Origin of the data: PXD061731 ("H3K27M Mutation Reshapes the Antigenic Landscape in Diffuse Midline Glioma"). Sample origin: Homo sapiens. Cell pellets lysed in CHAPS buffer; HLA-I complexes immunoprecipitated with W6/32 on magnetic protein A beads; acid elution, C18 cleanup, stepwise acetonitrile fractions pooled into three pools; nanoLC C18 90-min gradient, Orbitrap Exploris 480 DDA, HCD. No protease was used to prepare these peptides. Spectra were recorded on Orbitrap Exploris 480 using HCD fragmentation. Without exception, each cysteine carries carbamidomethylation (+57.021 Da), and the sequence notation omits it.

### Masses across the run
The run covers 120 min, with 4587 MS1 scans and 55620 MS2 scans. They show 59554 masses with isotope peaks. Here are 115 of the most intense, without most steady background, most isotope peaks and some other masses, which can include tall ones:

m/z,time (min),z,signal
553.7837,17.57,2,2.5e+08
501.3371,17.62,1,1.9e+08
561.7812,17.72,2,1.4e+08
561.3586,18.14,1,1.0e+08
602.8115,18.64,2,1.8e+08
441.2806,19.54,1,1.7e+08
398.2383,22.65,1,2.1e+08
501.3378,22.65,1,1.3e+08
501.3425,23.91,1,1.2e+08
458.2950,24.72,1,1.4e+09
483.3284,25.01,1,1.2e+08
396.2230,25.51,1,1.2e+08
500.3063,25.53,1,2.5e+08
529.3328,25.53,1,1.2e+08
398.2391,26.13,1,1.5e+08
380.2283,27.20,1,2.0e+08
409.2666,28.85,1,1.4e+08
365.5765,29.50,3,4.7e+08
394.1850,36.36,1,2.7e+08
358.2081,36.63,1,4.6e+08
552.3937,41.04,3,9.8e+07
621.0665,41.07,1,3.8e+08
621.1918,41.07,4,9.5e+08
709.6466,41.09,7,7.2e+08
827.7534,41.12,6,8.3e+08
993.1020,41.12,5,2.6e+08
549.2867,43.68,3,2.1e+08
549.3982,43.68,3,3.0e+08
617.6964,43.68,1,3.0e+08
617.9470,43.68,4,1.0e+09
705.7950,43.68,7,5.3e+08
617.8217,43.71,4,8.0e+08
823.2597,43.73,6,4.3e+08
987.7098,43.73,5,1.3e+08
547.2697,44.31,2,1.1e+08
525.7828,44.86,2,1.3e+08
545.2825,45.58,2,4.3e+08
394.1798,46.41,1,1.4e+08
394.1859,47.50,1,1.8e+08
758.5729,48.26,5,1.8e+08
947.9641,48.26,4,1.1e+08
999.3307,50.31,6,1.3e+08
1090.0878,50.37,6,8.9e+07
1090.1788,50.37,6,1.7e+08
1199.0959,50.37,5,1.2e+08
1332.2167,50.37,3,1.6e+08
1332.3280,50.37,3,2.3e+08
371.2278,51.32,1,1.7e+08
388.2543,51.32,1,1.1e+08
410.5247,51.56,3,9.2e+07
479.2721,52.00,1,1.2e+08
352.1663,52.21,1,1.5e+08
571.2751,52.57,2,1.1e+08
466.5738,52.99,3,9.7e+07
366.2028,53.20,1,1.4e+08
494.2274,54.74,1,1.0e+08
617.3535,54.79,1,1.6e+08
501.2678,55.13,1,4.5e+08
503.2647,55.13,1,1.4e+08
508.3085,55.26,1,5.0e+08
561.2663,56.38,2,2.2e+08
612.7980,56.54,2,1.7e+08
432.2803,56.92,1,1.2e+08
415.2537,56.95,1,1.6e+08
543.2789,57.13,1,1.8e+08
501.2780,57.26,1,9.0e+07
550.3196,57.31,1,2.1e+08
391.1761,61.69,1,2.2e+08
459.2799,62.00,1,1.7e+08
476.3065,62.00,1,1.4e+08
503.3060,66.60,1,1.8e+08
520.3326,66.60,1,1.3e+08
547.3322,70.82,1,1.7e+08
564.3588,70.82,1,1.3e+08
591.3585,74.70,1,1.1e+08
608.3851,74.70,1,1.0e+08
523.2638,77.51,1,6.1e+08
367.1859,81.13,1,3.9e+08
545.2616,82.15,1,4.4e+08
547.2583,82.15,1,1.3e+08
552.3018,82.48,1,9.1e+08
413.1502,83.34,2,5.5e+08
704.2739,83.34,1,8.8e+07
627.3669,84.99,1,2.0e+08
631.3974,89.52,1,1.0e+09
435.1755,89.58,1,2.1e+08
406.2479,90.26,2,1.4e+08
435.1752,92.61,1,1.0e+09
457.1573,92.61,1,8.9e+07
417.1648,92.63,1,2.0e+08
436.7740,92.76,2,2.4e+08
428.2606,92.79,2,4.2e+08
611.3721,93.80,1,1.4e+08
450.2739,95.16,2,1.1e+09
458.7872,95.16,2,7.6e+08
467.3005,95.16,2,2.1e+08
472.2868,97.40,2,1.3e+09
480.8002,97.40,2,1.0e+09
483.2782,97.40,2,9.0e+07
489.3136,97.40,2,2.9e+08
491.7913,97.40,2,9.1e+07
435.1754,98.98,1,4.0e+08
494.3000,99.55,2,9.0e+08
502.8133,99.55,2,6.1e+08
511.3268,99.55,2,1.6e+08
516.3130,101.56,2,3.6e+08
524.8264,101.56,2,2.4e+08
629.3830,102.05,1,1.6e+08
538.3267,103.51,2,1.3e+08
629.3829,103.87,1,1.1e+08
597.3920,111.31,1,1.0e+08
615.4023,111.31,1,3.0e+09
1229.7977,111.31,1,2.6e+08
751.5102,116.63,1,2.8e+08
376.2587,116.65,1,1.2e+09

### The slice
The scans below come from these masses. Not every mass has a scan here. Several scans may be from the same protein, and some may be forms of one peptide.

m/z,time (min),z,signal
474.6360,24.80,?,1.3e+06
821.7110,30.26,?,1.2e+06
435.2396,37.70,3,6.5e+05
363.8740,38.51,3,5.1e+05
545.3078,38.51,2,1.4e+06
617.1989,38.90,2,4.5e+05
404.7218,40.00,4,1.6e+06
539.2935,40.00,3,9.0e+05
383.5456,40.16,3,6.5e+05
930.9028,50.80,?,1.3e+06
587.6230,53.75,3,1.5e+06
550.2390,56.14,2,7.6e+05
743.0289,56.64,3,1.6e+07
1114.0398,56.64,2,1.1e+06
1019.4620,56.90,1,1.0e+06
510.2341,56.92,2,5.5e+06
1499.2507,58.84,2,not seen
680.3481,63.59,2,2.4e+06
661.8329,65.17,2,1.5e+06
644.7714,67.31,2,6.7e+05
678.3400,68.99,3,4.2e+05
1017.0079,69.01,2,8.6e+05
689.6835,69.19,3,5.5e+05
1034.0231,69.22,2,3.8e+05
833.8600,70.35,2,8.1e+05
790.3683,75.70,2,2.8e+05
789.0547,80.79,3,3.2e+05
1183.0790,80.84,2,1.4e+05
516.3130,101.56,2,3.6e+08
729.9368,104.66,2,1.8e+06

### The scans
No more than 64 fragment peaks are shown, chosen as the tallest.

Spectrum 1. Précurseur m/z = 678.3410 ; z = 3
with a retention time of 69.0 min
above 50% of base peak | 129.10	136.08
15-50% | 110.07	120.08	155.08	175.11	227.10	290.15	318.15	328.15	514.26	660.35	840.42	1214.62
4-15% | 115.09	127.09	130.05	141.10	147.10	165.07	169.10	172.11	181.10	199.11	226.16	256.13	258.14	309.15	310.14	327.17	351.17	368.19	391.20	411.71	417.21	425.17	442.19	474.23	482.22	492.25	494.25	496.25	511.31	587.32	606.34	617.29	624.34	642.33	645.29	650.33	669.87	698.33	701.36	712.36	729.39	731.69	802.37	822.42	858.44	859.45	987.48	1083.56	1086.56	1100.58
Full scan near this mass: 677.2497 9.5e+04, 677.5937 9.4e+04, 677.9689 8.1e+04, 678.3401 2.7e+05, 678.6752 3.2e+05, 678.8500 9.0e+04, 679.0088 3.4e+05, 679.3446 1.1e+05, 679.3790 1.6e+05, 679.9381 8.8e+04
Fragment matches: imm F = 120.08; int. PG-CO = 127.09; b1 = 130.05; imm Y = 136.08; int. PG = 155.08; y2 = 175.11; int. PT-H2O = 181.10; int. PT = 199.11; int. PE = 227.10; int. TPG = 256.13; b2 = 258.14; int. QPT-H2O = 309.15; int. PET-H2O = 310.14; int. PGY = 318.15; int. QPT = 327.17; int. PET = 328.15; b3-H2O = 368.19; b7-H2O(2+) = 411.71; int. PGYV = 417.21; int. NPET = 442.19; y5 = 492.25; b8(2+) = 494.25; b4-H2O = 496.25; b4 = 514.26; int. PTQFI = 587.32; int. PETPGY = 645.29; int. PTQFIN = 701.36; b6 = 712.36; b7-H2O = 822.42; b7 = 840.42; b8 = 987.48; b9-NH3 = 1083.56; b9 = 1100.58; b10 = 1214.62
Match: (ac)-SKQQPTQFINPETPGYVG
Confidence in the match: 0.98
Competing matches: none

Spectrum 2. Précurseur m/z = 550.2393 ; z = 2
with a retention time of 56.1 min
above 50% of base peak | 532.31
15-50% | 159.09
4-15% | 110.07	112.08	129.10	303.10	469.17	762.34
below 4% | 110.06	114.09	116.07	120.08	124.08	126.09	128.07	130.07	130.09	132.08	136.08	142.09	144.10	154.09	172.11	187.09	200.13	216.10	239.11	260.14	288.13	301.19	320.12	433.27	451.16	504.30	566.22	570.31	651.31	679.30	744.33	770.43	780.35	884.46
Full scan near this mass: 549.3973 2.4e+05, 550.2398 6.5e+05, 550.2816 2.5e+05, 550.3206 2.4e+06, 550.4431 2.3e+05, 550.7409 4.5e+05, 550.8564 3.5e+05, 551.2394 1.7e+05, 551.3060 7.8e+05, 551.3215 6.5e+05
Fragment matches: imm H = 110.07; imm W = 159.09; b2 = 239.11; y2 = 320.12; b4-H2O = 451.16; b4 = 469.17; b5 = 566.22; a6 = 651.31; b6 = 679.30; b7-H2O = 762.34; b7 = 780.35
Match: HTDDPLTWD
Confidence in the match: 0.99
Competing matches: none

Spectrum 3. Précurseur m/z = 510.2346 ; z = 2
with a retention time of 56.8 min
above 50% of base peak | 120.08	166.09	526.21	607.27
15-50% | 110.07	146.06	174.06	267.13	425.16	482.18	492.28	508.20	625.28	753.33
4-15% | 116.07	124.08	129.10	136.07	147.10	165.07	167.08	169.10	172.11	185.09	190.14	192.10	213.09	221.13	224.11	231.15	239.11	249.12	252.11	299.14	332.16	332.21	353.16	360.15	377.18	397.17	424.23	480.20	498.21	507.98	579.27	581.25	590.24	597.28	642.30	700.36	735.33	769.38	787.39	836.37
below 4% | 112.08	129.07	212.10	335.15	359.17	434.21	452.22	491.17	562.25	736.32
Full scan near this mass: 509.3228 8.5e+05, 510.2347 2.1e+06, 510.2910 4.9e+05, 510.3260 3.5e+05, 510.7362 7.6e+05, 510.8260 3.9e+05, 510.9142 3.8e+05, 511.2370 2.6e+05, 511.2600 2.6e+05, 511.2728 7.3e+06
Fragment matches: imm H = 110.07; imm F = 120.08; a1 = 146.06; y1 = 166.09; b1 = 174.06; int. NH-CO = 224.11; int. HT = 239.11; y2-H2O = 249.12; int. NH = 252.11; y2 = 267.13; int. NHT-H2O = 335.15; int. NHT = 353.16; y3-H2O = 377.18; a3 = 397.17; b3 = 425.16; int. NHTV = 452.22; a4 = 498.21; b4-H2O = 508.20; b4 = 526.21; a5 = 597.28; b5-H2O = 607.27; b5 = 625.28; b6-H2O = 735.33; b6 = 753.33; b7-H2O = 836.37
Match: (ac)-MNHTVQTF
Confidence in the match: 0.99
Competing matches: none

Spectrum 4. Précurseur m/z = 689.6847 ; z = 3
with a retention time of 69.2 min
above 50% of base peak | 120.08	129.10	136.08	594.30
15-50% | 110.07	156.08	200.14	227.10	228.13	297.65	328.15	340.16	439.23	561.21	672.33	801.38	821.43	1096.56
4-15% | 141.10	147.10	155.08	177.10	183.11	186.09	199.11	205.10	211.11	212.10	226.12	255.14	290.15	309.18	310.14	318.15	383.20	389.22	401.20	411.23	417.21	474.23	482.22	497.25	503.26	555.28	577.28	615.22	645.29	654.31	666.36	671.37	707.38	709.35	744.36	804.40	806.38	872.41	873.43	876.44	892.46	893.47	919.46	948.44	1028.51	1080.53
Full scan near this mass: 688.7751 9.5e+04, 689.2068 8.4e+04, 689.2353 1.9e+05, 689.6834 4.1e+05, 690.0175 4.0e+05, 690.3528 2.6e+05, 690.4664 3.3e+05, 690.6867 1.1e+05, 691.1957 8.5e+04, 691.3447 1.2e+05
Fragment matches: imm H = 110.07; imm F = 120.08; imm Y = 136.08; int. PG = 155.08; y1 = 156.08; int. GF-CO = 177.10; int. AN = 186.09; int. TP = 199.11; a2 = 200.14; int. GF = 205.10; b2-NH3 = 211.11; int. NP = 212.10; int. PE = 227.10; b2 = 228.13; y2 = 255.14; y5(2+) = 297.65; int. PET-H2O = 310.14; int. PGY = 318.15; int. PET = 328.15; int. PNQ = 340.16; y3 = 383.20; int. PGYV = 417.21; int. NLPN = 439.23; int. PGYVG = 474.23; int. PETPG = 482.22; y4 = 497.25; b5 = 555.28; y5-NH3 = 577.28; y5 = 594.30; int. PETPGY = 645.29; y6 = 707.38; b7 = 709.35; y7-NH3 = 804.40; y7 = 821.43; b8 = 872.41; y8 = 892.46; b10 = 1028.51; y10 = 1096.56
Match: INPETPGYVGFANLPNQVH
Confidence in the match: 0.99
Competing matches: none

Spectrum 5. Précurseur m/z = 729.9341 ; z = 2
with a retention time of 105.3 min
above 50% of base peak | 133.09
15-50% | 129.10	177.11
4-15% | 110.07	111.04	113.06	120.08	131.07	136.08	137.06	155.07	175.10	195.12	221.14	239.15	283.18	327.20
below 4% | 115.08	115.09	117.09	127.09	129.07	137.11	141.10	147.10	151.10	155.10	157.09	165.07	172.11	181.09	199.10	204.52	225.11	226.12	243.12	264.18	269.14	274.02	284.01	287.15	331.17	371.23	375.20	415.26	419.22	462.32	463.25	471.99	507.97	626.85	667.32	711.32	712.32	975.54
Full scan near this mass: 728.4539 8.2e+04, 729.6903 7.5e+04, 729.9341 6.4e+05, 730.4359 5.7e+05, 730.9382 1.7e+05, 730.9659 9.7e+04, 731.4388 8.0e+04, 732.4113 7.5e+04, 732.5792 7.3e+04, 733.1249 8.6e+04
Fragment matches: no ion series assigned
Match: unknown

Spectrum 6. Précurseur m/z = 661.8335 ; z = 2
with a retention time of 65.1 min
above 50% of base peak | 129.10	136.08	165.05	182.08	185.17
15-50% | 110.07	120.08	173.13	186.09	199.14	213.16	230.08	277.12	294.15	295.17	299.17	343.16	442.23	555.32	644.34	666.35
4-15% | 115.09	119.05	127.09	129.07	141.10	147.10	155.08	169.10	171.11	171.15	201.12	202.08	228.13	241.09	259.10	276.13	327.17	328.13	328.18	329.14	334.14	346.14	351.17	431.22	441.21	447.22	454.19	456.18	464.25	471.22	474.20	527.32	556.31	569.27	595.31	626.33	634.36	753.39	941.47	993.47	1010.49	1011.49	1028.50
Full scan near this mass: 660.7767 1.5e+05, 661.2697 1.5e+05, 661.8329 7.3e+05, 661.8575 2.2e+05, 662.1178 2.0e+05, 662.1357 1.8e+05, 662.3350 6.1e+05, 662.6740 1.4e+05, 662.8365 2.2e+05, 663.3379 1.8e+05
Fragment matches: imm Y = 136.08; y1 = 182.08; a2 = 185.17; b2 = 213.16; int. SGN-H2O = 241.09; int. SGN = 259.10; y2 = 295.17; b3 = 328.18; int. VDN = 329.14; int. DNL = 343.16; int. SGNS = 346.14; b4 = 442.23; a5 = 527.32; b5 = 555.32; b6-NH3 = 595.31; b7-NH3 = 666.35; b8-NH3 = 753.39; b10 = 941.47; b11-H2O = 1010.49; b11-H2O iso1 = 1011.49; b11 = 1028.50
Match: IVDNLGASGNSLY
Confidence in the match: 0.99
Competing matches: none

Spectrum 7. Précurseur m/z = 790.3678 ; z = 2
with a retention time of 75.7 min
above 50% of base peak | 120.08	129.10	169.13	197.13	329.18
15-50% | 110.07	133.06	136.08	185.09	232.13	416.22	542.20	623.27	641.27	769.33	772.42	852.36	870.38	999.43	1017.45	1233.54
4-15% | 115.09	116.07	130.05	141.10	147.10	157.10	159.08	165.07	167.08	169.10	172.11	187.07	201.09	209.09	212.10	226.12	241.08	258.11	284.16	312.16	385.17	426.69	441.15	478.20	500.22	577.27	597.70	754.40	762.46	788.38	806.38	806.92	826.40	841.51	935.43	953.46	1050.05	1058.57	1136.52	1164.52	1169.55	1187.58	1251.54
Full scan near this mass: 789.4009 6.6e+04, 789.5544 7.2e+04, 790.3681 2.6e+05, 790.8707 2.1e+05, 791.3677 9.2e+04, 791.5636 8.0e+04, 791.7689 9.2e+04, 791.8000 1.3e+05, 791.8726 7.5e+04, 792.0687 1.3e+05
Fragment matches: imm H = 110.07; imm F = 120.08; y1 = 133.06; int. SP-CO = 157.10; int. SP-H2O = 167.08; int. PV-CO = 169.13; int. SP = 185.09; int. PV = 197.13; y2 = 232.13; int. SPV = 284.16; y3-NH3 = 312.16; y3 = 329.18; b6(2+) = 385.17; y4 = 416.22; b7-H2O(2+) = 426.69; b3 = 441.15; b4-CH4SO = 478.20; b8-H2O(2+) = 500.22; b4 = 542.20; b5-CH4SO = 577.27; b5-H2O = 623.27; b5 = 641.27; b6 = 769.33; b7-CH4SO = 806.38; b7-H2O = 852.36; b7 = 870.38; b8-H2O = 999.43; b8 = 1017.45; a9 = 1136.52; b9 = 1164.52; b10-H2O = 1233.54; b10 = 1251.54
Match: (ac)-M(ox)NHTVQTFFSPVN
Confidence in the match: 0.95
Competing matches: none

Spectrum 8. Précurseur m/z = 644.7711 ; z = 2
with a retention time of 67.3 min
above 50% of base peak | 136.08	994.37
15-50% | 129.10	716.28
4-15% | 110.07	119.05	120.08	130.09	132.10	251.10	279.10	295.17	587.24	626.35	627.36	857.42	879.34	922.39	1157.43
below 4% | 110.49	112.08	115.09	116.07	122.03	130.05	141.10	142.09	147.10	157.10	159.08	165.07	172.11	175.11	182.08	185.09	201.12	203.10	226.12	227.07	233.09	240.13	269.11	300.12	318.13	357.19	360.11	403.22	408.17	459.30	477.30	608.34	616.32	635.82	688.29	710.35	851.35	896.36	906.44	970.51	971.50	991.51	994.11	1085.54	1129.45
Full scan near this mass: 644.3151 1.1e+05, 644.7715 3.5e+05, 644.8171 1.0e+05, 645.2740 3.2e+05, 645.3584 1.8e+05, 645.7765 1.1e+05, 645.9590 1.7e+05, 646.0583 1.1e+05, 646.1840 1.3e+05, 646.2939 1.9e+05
Fragment matches: y1 = 132.10; imm Y = 136.08; int. YD-CO = 251.10; int. YD = 279.10; y2 = 295.17; b3 = 357.19; int. DDE = 360.11; b5 = 587.24; a6 = 688.29; b6 = 716.28; a7 = 851.35; b7 = 879.34; b8 = 994.37; a9 = 1129.45; b9 = 1157.43
Match: (ac)-GTRDDEYDYL
Confidence in the match: 0.99
Competing matches: none

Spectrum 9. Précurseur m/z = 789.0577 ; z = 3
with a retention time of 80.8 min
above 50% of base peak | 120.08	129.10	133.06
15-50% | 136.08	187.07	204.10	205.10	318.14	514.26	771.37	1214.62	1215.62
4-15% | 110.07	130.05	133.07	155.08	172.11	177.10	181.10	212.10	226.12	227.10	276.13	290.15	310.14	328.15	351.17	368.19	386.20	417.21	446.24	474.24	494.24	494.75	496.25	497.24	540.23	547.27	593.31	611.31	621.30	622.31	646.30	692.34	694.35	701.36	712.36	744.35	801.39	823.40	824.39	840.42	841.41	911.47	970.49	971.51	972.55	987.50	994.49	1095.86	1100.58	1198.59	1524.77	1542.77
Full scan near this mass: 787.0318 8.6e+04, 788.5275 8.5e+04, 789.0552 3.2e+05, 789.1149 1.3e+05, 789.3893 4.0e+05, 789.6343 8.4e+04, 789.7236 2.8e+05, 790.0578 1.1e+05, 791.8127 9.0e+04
Relative to scan 1, this peptide measures about 332.15 Da heavier. The peaks in common include that scan's b1, b4, b6, b7, b8, b8(2+), b9 and b10. Moved by the same mass: scan 1's y5 to 824.39 (y8 here).
Fragment matches: imm F = 120.08; b1 = 130.05; y1 = 133.06; imm Y = 136.08; int. PG = 155.08; int. GF-CO = 177.10; y2-NH3 = 187.07; y2 = 204.10; int. GF = 205.10; int. NP = 212.10; int. QP = 226.12; int. PE = 227.10; int. QF = 276.13; int. PET-H2O = 310.14; int. PGY = 318.14; int. PET = 328.15; y3 = 351.17; b3-H2O = 368.19; b3 = 386.20; int. PGYV = 417.21; int. PTQF = 474.24; b8(2+) = 494.24; b4-H2O = 496.25; b4-NH3 = 497.24; b4 = 514.26; b5-H2O = 593.31; b5 = 611.31; int. PGYVGF = 621.30; b6-H2O = 694.35; int. PTQFIN = 701.36; b6 = 712.36; b13(2+) = 771.37; b7-NH3 = 823.40; y8 = 824.39; b7 = 840.42; b17-H2O(2+) = 970.49; b8 = 987.50; b9 = 1100.58; b10 = 1214.62; b10 iso1 = 1215.62
Match: (ac)-SKQQPTQFINPETPGYVGFAN
Confidence in the match: 0.99
Competing matches: none

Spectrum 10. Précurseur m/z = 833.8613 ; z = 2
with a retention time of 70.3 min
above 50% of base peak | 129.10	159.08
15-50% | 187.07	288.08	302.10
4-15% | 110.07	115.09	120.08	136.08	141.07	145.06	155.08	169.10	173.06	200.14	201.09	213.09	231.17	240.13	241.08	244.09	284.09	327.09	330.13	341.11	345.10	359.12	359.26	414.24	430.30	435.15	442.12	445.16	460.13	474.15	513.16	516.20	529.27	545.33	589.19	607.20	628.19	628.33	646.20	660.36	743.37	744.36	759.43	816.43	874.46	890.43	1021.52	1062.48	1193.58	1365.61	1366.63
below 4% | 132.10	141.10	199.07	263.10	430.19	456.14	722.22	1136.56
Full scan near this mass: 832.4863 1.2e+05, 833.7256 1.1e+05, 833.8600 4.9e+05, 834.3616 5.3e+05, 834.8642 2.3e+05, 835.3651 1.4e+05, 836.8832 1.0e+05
Fragment matches: imm F = 120.08; y1 = 132.10; int. DG-CO = 145.06; a2 = 159.08; int. DG = 173.06; b2 = 187.07; int. AK = 200.14; y2 = 231.17; int. ADG = 244.09; int. DF = 263.10; b3-H2O = 284.09; int. DGD = 288.08; b3 = 302.10; int. DVD = 330.13; b4-H2O = 341.11; int. DGDG = 345.10; b4 = 359.12; y3 = 359.26; int. DAKV = 414.24; int. DDAK = 430.19; y4 = 430.30; int. DGDF = 435.15; int. DVDD = 445.16; b5-H2O = 456.14; b5 = 474.15; b6-H2O = 513.16; y5 = 545.33; b7-H2O = 628.19; b7 = 646.20; y6 = 660.36; y7 = 759.43; y8 = 874.46; y9 = 1021.52; y10 = 1136.56; y11 = 1193.58; y13 = 1365.61
Match: DADGDGDFDVDDAKVL
Confidence in the match: 0.99
Competing matches: none

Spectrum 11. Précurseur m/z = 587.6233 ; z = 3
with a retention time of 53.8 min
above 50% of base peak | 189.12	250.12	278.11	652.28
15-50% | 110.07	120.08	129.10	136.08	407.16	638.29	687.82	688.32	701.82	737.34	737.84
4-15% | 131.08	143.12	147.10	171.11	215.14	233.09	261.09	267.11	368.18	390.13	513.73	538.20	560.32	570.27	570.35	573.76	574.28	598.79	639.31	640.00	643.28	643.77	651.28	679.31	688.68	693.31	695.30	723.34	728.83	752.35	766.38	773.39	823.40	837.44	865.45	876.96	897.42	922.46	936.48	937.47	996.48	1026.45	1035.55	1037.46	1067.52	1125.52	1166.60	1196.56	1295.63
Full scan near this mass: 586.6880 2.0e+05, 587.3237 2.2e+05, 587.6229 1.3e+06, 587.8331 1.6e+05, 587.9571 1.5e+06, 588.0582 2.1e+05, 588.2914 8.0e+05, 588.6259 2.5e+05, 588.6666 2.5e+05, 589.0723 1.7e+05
Fragment matches: imm H = 110.07; imm Y = 136.08; y2-H2O = 171.11; y2 = 189.12; a2 = 250.12; b2-NH3 = 261.09; int. EH = 267.11; b2 = 278.11; b3-NH3 = 390.13; b3 = 407.16; b4 = 538.20; b10-H2O(2+) = 643.28; b10-NH3(2+) = 643.77; b5 = 651.28; b10(2+) = 652.28; b11(2+) = 701.82; b12-NH3(2+) = 728.83; b12(2+) = 737.34; b12(2+) iso1 = 737.84; b8 = 1037.46
Match: NYEMLKEEHEVAVLG
Confidence in the match: 0.99
Competing matches: none

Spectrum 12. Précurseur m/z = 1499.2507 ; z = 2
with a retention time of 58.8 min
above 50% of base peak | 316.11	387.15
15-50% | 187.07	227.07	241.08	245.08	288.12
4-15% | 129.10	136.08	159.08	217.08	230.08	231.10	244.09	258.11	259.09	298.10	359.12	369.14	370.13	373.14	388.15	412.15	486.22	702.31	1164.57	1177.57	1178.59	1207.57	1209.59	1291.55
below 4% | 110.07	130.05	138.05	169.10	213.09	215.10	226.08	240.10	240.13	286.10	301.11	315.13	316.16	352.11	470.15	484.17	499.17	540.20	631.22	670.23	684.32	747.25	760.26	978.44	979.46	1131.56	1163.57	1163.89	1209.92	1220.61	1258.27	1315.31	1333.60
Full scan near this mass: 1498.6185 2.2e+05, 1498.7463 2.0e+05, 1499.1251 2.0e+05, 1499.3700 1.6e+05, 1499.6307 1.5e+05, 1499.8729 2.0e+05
Fragment matches: no ion series assigned
Match: unassigned

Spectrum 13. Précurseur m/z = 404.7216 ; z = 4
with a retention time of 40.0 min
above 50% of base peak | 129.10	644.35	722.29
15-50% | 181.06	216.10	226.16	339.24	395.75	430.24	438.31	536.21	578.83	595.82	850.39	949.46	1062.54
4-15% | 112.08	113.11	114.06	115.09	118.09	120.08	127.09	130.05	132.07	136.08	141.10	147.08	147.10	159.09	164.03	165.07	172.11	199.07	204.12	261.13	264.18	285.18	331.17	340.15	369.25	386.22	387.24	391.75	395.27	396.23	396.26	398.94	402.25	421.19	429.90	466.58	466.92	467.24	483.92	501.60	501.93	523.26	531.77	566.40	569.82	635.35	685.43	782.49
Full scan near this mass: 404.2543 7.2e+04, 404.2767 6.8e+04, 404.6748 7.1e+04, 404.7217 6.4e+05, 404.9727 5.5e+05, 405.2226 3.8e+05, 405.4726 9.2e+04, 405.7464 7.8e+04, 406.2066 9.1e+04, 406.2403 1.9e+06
Fragment matches: imm W = 159.09; int. PKI = 339.24; y3 = 421.19; y10(3+) = 429.90; int. PKIV = 438.31; y12(3+) = 501.60; y12(3+) iso1 = 501.93; y8-NH3(2+) = 523.26; y8(2+) = 531.77; y4 = 536.21; int. PKIVK = 566.40; y9(2+) = 595.82; y10(2+) = 644.35; y5 = 722.29; y6 = 850.39; y7 = 949.46; y8 = 1062.54
Match: LSQPKIVKWDRDM
Confidence in the match: 0.99
Competing matches: none

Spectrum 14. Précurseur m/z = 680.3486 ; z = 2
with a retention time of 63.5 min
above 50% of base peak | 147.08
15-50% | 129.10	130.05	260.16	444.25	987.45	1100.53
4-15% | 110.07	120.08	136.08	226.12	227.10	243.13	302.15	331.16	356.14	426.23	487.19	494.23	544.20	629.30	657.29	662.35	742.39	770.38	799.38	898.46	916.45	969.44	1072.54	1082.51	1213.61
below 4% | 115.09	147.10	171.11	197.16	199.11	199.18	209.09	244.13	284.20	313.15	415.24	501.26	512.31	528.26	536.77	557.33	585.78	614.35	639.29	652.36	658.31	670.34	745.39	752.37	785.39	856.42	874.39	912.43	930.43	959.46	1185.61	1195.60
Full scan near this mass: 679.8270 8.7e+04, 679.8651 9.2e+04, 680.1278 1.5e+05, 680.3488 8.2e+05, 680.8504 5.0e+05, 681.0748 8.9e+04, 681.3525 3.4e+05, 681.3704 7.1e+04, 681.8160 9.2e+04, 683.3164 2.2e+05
Fragment matches: y1-NH3 = 130.05; y1 = 147.08; int. GL = 171.11; int. PE-CO = 199.11; int. PE-H2O = 209.09; int. PE = 227.10; y2-NH3 = 243.13; int. DK = 244.13; y2 = 260.16; int. GLL = 284.20; int. MGL = 302.15; b3-H2O = 313.15; b3 = 331.16; int. PEE = 356.14; int. MGLL = 415.24; b4-H2O = 426.23; b4 = 444.25; int. PEEM = 487.19; b9(2+) = 494.23; int. PEEMGL = 657.29; b6 = 670.34; b7 = 799.38; y8 = 916.45; b8 = 930.43; b9-H2O = 969.44; b9 = 987.45; a10 = 1072.54; b10-H2O = 1082.51; b10 = 1100.53; a11 = 1185.61; b11-H2O = 1195.60; b11 = 1213.61
Match: SDKLPEEMGLLQ
Confidence in the match: 0.99
Competing matches: none

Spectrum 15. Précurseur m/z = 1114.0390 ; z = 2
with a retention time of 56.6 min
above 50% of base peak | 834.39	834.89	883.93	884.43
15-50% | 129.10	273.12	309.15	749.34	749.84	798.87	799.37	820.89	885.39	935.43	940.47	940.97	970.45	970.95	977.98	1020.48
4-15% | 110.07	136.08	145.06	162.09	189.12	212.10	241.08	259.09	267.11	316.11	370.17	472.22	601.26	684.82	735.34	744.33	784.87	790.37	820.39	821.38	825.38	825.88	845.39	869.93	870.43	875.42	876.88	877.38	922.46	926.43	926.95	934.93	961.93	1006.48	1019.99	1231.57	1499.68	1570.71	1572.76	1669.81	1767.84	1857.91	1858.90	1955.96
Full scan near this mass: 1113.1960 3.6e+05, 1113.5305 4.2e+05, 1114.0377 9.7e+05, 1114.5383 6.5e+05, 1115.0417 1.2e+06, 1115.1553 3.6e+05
Relative to scan 11, the neutral mass is about 466.22 Da heavier. The peaks in common include that scan's y2. Shifted by that mass, divided by the ion's charge: that scan's b2 to 744.33 (b7 here), b10(2+) to 885.39 (b15(2+) here), b11(2+) to 934.93 (b16(2+) here), b12(2+) to 970.45 (b17(2+) here).
Fragment matches: imm H = 110.07; imm Y = 136.08; b2 = 145.06; y2 = 189.12; b3 = 273.12; b4 = 370.17; b7 = 744.33; b15-NH3(2+) = 876.88; b15-NH3(2+) iso1 = 877.38; b15(2+) = 885.39; b16(2+) = 934.93; b16(2+) iso1 = 935.43; b17-NH3(2+) = 961.93; b17(2+) = 970.45; b17(2+) iso1 = 970.95; y17(2+) = 977.98; b18(2+) = 1019.99; y16 = 1857.91; y16 iso1 = 1858.90
Match: SGQPPNYEMLKEEHEVAVLG
Confidence in the match: 0.90
Competing matches: none

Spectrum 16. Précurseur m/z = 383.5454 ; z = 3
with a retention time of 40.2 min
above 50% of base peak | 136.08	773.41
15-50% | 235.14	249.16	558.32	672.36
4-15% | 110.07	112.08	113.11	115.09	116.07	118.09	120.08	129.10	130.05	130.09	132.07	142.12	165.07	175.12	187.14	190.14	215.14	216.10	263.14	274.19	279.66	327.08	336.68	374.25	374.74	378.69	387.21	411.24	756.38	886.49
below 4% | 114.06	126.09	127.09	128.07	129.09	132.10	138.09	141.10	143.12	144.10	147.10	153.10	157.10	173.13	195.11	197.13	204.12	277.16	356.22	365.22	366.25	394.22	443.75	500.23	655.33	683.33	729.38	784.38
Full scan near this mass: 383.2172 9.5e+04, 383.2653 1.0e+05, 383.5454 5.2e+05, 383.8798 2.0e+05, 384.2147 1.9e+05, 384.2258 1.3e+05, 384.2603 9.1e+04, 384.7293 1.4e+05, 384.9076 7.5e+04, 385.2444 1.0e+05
Fragment matches: imm H = 110.07; imm F = 120.08; imm Y = 136.08; y1 = 175.12; int. IT-CO = 187.14; int. IT-H2O = 197.13; int. IT = 215.14; int. TN = 216.10; a2 = 235.14; int. YI-CO = 249.16; b2 = 263.14; y2 = 274.19; int. YI = 277.16; y4(2+) = 279.66; y5(2+) = 336.68; y6-NH3(2+) = 378.69; y6(2+) = 387.21; y3-NH3 = 394.22; y3 = 411.24; y7(2+) = 443.75; int. TNFH = 500.23; y4 = 558.32; y5-NH3 = 655.33; y5 = 672.36; y6-NH3 = 756.38; y6 = 773.41; y7 = 886.49
Match: VYITNFHVR
Confidence in the match: 0.99
Competing matches: none

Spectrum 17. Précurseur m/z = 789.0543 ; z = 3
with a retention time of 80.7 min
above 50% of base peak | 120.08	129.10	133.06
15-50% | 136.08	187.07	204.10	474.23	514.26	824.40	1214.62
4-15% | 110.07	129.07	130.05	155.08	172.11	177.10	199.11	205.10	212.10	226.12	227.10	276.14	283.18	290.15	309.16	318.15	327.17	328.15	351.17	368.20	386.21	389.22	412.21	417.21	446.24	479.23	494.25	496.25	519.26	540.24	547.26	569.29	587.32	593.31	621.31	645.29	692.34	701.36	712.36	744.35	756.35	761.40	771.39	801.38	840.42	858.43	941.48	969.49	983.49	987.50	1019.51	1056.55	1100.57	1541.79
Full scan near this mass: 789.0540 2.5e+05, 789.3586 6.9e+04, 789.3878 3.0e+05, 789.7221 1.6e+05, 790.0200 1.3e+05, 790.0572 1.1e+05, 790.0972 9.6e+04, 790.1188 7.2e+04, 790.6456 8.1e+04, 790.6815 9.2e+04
Same precursor as scan 9 and at about the same time. The peaks in common include that scan's b8, b8(2+), b9, b10, y1, y2, y3 and y8.
Fragment matches: imm F = 120.08; b1 = 130.05; y1 = 133.06; imm Y = 136.08; int. PG = 155.08; int. GF-CO = 177.10; y2-NH3 = 187.07; int. PT = 199.11; y2 = 204.10; int. GF = 205.10; int. NP = 212.10; int. QP = 226.12; int. PE = 227.10; int. QF = 276.14; int. QPT-H2O = 309.16; int. PGY = 318.15; int. QPT = 327.17; int. PET = 328.15; y3 = 351.17; b3-H2O = 368.20; b3 = 386.21; int. QFI = 389.22; int. PGYV = 417.21; int. PTQF = 474.23; b8(2+) = 494.25; b4-H2O = 496.25; b4 = 514.26; int. PTQFI = 587.32; b5-H2O = 593.31; int. PGYVGF = 621.31; int. PETPGY = 645.29; int. PTQFIN = 701.36; b6 = 712.36; b13(2+) = 771.39; y8 = 824.40; b7 = 840.42; b8-H2O = 969.49; b8 = 987.50; b9 = 1100.57; b10 = 1214.62; b13 = 1541.79
Match: (ac)-SKQQPTQFINPETPGYVGFAN
Confidence in the match: 0.99
Competing matches: none

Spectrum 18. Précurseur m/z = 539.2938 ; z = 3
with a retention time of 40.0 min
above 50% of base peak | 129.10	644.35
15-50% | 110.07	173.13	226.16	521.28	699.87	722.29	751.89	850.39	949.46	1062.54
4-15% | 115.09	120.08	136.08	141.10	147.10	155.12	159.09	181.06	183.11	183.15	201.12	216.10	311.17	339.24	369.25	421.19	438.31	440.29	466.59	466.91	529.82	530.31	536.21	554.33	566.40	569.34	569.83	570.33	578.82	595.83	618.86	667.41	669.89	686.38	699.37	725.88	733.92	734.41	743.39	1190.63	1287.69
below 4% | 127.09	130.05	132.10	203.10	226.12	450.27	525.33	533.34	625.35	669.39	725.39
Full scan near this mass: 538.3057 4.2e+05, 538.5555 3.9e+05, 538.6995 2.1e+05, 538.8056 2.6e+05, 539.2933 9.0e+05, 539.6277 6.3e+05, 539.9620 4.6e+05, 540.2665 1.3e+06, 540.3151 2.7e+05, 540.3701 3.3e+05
Same neutral mass as scan 13, at another charge and at about the same time. Recurring here: that scan's y3, y4, y5, y6, y7, y8, y9(2+) and y10(2+).
Fragment matches: imm W = 159.09; a2 = 173.13; b2-H2O = 183.11; b2 = 201.12; int. SQ = 216.10; int. QP = 226.12; int. PK = 226.16; b3-H2O = 311.17; int. PKI = 339.24; y3 = 421.19; int. PKIV = 438.31; y4 = 536.21; b5 = 554.33; int. PKIVK = 566.40; y9(2+) = 595.83; y10(2+) = 644.35; b6 = 667.41; y11-H2O(2+) = 699.37; y11-NH3(2+) = 699.87; y5 = 722.29; y12(2+) = 751.89; y6 = 850.39; y7 = 949.46; y8 = 1062.54; y9 = 1190.63; y10 = 1287.69
Match: LSQPKIVKWDRDM
Confidence in the match: 0.99
Competing matches: none

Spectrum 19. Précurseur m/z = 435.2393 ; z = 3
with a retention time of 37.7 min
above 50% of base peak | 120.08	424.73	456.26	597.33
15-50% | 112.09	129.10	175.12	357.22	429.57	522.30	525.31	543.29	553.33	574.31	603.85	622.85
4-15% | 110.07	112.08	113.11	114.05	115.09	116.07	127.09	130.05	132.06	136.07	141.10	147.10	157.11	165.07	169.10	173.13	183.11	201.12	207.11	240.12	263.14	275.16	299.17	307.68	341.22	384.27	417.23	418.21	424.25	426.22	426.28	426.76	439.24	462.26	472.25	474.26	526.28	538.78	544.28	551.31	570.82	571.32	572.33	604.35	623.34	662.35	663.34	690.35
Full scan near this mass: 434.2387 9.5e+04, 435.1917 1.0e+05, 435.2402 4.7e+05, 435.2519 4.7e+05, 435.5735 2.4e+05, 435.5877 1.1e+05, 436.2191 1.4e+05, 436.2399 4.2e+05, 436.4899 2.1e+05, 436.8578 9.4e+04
Fragment matches: imm R-NH3 = 112.09; imm F = 120.08; y1-H2O = 157.11; y1 = 175.12; b5-H2O(2+) = 263.14; y4-NH3(2+) = 299.17; y4(2+) = 307.68; b3 = 341.22; y6(2+) = 424.73; precursor-NH3(3+) = 429.57; b4-NH3 = 439.24; b4 = 456.26; b8(2+) = 472.25; y8(2+) = 538.78; b5 = 543.29; y9(2+) = 574.31; y4-NH3 = 597.33; b6 = 690.35
Match: RAIDSFPRWR
Confidence in the match: 0.99
Competing matches: none

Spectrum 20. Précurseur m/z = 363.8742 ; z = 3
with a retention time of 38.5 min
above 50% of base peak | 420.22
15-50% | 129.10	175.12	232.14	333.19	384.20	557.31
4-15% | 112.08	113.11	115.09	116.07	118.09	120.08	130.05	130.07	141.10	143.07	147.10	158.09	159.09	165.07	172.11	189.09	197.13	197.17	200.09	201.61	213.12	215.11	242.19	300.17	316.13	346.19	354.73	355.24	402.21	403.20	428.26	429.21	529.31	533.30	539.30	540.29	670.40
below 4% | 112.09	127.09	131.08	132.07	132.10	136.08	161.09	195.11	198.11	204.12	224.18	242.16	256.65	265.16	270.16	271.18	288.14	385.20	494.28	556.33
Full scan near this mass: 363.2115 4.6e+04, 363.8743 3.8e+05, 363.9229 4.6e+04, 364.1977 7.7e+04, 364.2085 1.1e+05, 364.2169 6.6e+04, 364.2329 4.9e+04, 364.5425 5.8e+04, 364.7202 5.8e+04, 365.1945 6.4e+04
Fragment matches: imm R-NH3 = 112.09; y1-NH3 = 158.09; imm W = 159.09; int. ST-CO = 161.09; y1 = 175.12; int. ST = 189.09; y4-H2O(2+) = 201.61; y2-NH3 = 215.11; b2-H2O = 224.18; y2 = 232.14; b2 = 242.19; int. LW = 300.17; y3 = 333.19; y4-H2O = 402.21; y4-NH3 = 403.20; y4 = 420.22; b3 = 428.26; a4 = 529.31; y5 = 533.30; b4-H2O = 539.30; b4-NH3 = 540.29; b4 = 557.31; b5 = 670.40
Match: KLWEISTGR
Confidence in the match: 0.99
Competing matches: none

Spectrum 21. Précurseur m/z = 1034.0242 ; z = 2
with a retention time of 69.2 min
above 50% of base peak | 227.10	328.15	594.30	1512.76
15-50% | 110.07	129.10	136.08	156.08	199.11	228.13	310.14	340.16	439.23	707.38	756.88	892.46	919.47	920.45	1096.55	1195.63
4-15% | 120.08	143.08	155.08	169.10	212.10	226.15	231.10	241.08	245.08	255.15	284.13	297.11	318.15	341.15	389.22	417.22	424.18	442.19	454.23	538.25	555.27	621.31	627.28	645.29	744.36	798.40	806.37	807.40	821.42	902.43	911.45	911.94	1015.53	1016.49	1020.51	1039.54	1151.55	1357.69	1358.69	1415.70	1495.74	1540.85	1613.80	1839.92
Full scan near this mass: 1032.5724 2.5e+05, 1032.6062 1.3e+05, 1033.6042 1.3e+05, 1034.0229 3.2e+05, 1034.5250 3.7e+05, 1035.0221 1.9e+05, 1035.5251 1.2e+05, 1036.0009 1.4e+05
Same neutral mass as scan 4, in a different charge state and at about the same time. Recurring here: that scan's b5, y1, y2, y5, y6, y7, y8 and y10.
Fragment matches: imm H = 110.07; imm F = 120.08; imm Y = 136.08; int. PG = 155.08; y1 = 156.08; int. TP = 199.11; int. NP = 212.10; int. PE = 227.10; b2 = 228.13; int. ET = 231.10; y2 = 255.15; int. PET-H2O = 310.14; int. PGY = 318.15; int. PET = 328.15; int. PNQ = 340.16; int. NPE = 341.15; int. PGYV = 417.22; int. NLPN = 439.23; int. NPET = 442.19; b4 = 454.23; b5-NH3 = 538.25; b5 = 555.27; y5 = 594.30; int. PGYVGF = 621.31; int. PETPGY = 645.29; y6 = 707.38; y14(2+) = 756.88; y15-H2O(2+) = 798.40; y15(2+) = 807.40; y7 = 821.42; y8 = 892.46; y17-H2O(2+) = 911.45; y17-NH3(2+) = 911.94; y17(2+) = 920.45; y9 = 1039.54; y10 = 1096.55; y11 = 1195.63; y12 = 1358.69; y13 = 1415.70; y14-NH3 = 1495.74; y14 = 1512.76; y15 = 1613.80; y17 = 1839.92
Match: INPETPGYVGFANLPNQVH
Confidence in the match: 0.99
Competing matches: none

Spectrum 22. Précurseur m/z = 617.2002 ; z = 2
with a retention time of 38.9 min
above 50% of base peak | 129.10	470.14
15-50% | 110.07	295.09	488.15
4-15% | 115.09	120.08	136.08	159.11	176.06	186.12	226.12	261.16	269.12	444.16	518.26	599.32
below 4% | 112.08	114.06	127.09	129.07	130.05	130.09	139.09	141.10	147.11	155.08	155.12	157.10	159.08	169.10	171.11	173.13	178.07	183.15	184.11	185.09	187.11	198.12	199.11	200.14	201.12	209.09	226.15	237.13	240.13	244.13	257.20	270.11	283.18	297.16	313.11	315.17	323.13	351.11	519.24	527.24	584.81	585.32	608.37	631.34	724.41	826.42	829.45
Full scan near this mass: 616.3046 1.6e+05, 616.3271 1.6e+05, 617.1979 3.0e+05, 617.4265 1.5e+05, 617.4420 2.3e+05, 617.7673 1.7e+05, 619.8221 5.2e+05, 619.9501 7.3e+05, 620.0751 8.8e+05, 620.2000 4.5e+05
Fragment matches: no ion series assigned
Match: unassigned

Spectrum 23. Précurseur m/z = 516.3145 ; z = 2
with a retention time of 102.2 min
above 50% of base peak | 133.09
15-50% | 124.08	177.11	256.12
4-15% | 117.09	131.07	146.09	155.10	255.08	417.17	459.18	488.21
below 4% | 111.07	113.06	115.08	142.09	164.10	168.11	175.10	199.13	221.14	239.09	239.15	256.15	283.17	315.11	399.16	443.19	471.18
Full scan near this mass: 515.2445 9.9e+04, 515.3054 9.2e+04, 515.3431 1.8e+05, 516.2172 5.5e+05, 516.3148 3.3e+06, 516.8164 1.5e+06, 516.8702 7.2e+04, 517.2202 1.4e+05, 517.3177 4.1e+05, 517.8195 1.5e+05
Fragment matches: no ion series assigned
Match: not identified

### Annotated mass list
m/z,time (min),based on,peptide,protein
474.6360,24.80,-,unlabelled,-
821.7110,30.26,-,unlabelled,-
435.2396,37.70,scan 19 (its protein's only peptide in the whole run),RAIDSFPRWR,NALCN (rests on one peptide)
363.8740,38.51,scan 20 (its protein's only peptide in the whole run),KLWEISTGR,CSTF1 (rests on one peptide)
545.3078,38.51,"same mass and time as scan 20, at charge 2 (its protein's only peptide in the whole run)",KLWEISTGR,CSTF1 (rests on one peptide)
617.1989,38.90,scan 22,unlabelled,-
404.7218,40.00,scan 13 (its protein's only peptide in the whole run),LSQPKIVKWDRDM,B2M (rests on one peptide)
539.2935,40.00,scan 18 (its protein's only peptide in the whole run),LSQPKIVKWDRDM,B2M (rests on one peptide)
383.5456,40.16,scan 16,VYITNFHVR,POLR2B
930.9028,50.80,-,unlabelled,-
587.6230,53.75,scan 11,NYEMLKEEHEVAVLG,IFITM3
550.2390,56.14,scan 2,HTDDPLTWD,UTP6
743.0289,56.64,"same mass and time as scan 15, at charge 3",SGQPPNYEMLKEEHEVAVLG,IFITM3
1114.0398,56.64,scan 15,SGQPPNYEMLKEEHEVAVLG,IFITM3
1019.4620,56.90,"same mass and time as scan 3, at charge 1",(ac)-MNHTVQTF,IFITM3 (or a close relative)
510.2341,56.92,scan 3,(ac)-MNHTVQTF,IFITM3 (or a close relative)
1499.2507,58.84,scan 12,unlabelled,-
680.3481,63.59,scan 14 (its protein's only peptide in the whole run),SDKLPEEMGLLQ,MCAM (rests on one peptide)
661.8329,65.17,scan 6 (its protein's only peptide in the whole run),IVDNLGASGNSLY,SKIC3 (rests on one peptide)
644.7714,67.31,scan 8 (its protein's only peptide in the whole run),(ac)-GTRDDEYDYL,RAB11B (or a close relative) (rests on one peptide)
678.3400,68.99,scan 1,(ac)-SKQQPTQFINPETPGYVG,SEPTIN2
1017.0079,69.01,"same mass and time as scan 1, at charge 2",(ac)-SKQQPTQFINPETPGYVG,SEPTIN2
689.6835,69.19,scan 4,INPETPGYVGFANLPNQVH,SEPTIN2
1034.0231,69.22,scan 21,INPETPGYVGFANLPNQVH,SEPTIN2
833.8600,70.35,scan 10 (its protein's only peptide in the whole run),DADGDGDFDVDDAKVL,ASPH (rests on one peptide)
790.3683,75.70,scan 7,(ac)-M(ox)NHTVQTFFSPVN,IFITM3 (or a close relative)
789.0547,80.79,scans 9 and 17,(ac)-SKQQPTQFINPETPGYVGFAN,SEPTIN2
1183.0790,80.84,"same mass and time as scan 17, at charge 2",(ac)-SKQQPTQFINPETPGYVGFAN,SEPTIN2
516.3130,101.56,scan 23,"likely an ethoxylated polymer, in a series 44.026 Da apart in neutral mass",-
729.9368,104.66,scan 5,unlabelled,-

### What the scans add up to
- Scans 1, 4, 9, 17 and 21: 3 peptides of Septin-2 (SEPTIN2, Q15019). These scans cover residues 2-28 of its 361 residues.
- Scans 3, 7, 11 and 15: 4 peptides of Interferon-induced transmembrane protein 3 (IFITM3, Q01628). These scans cover residues 1-33 of its 133 residues. 2 of the peptides could also come from a close relative.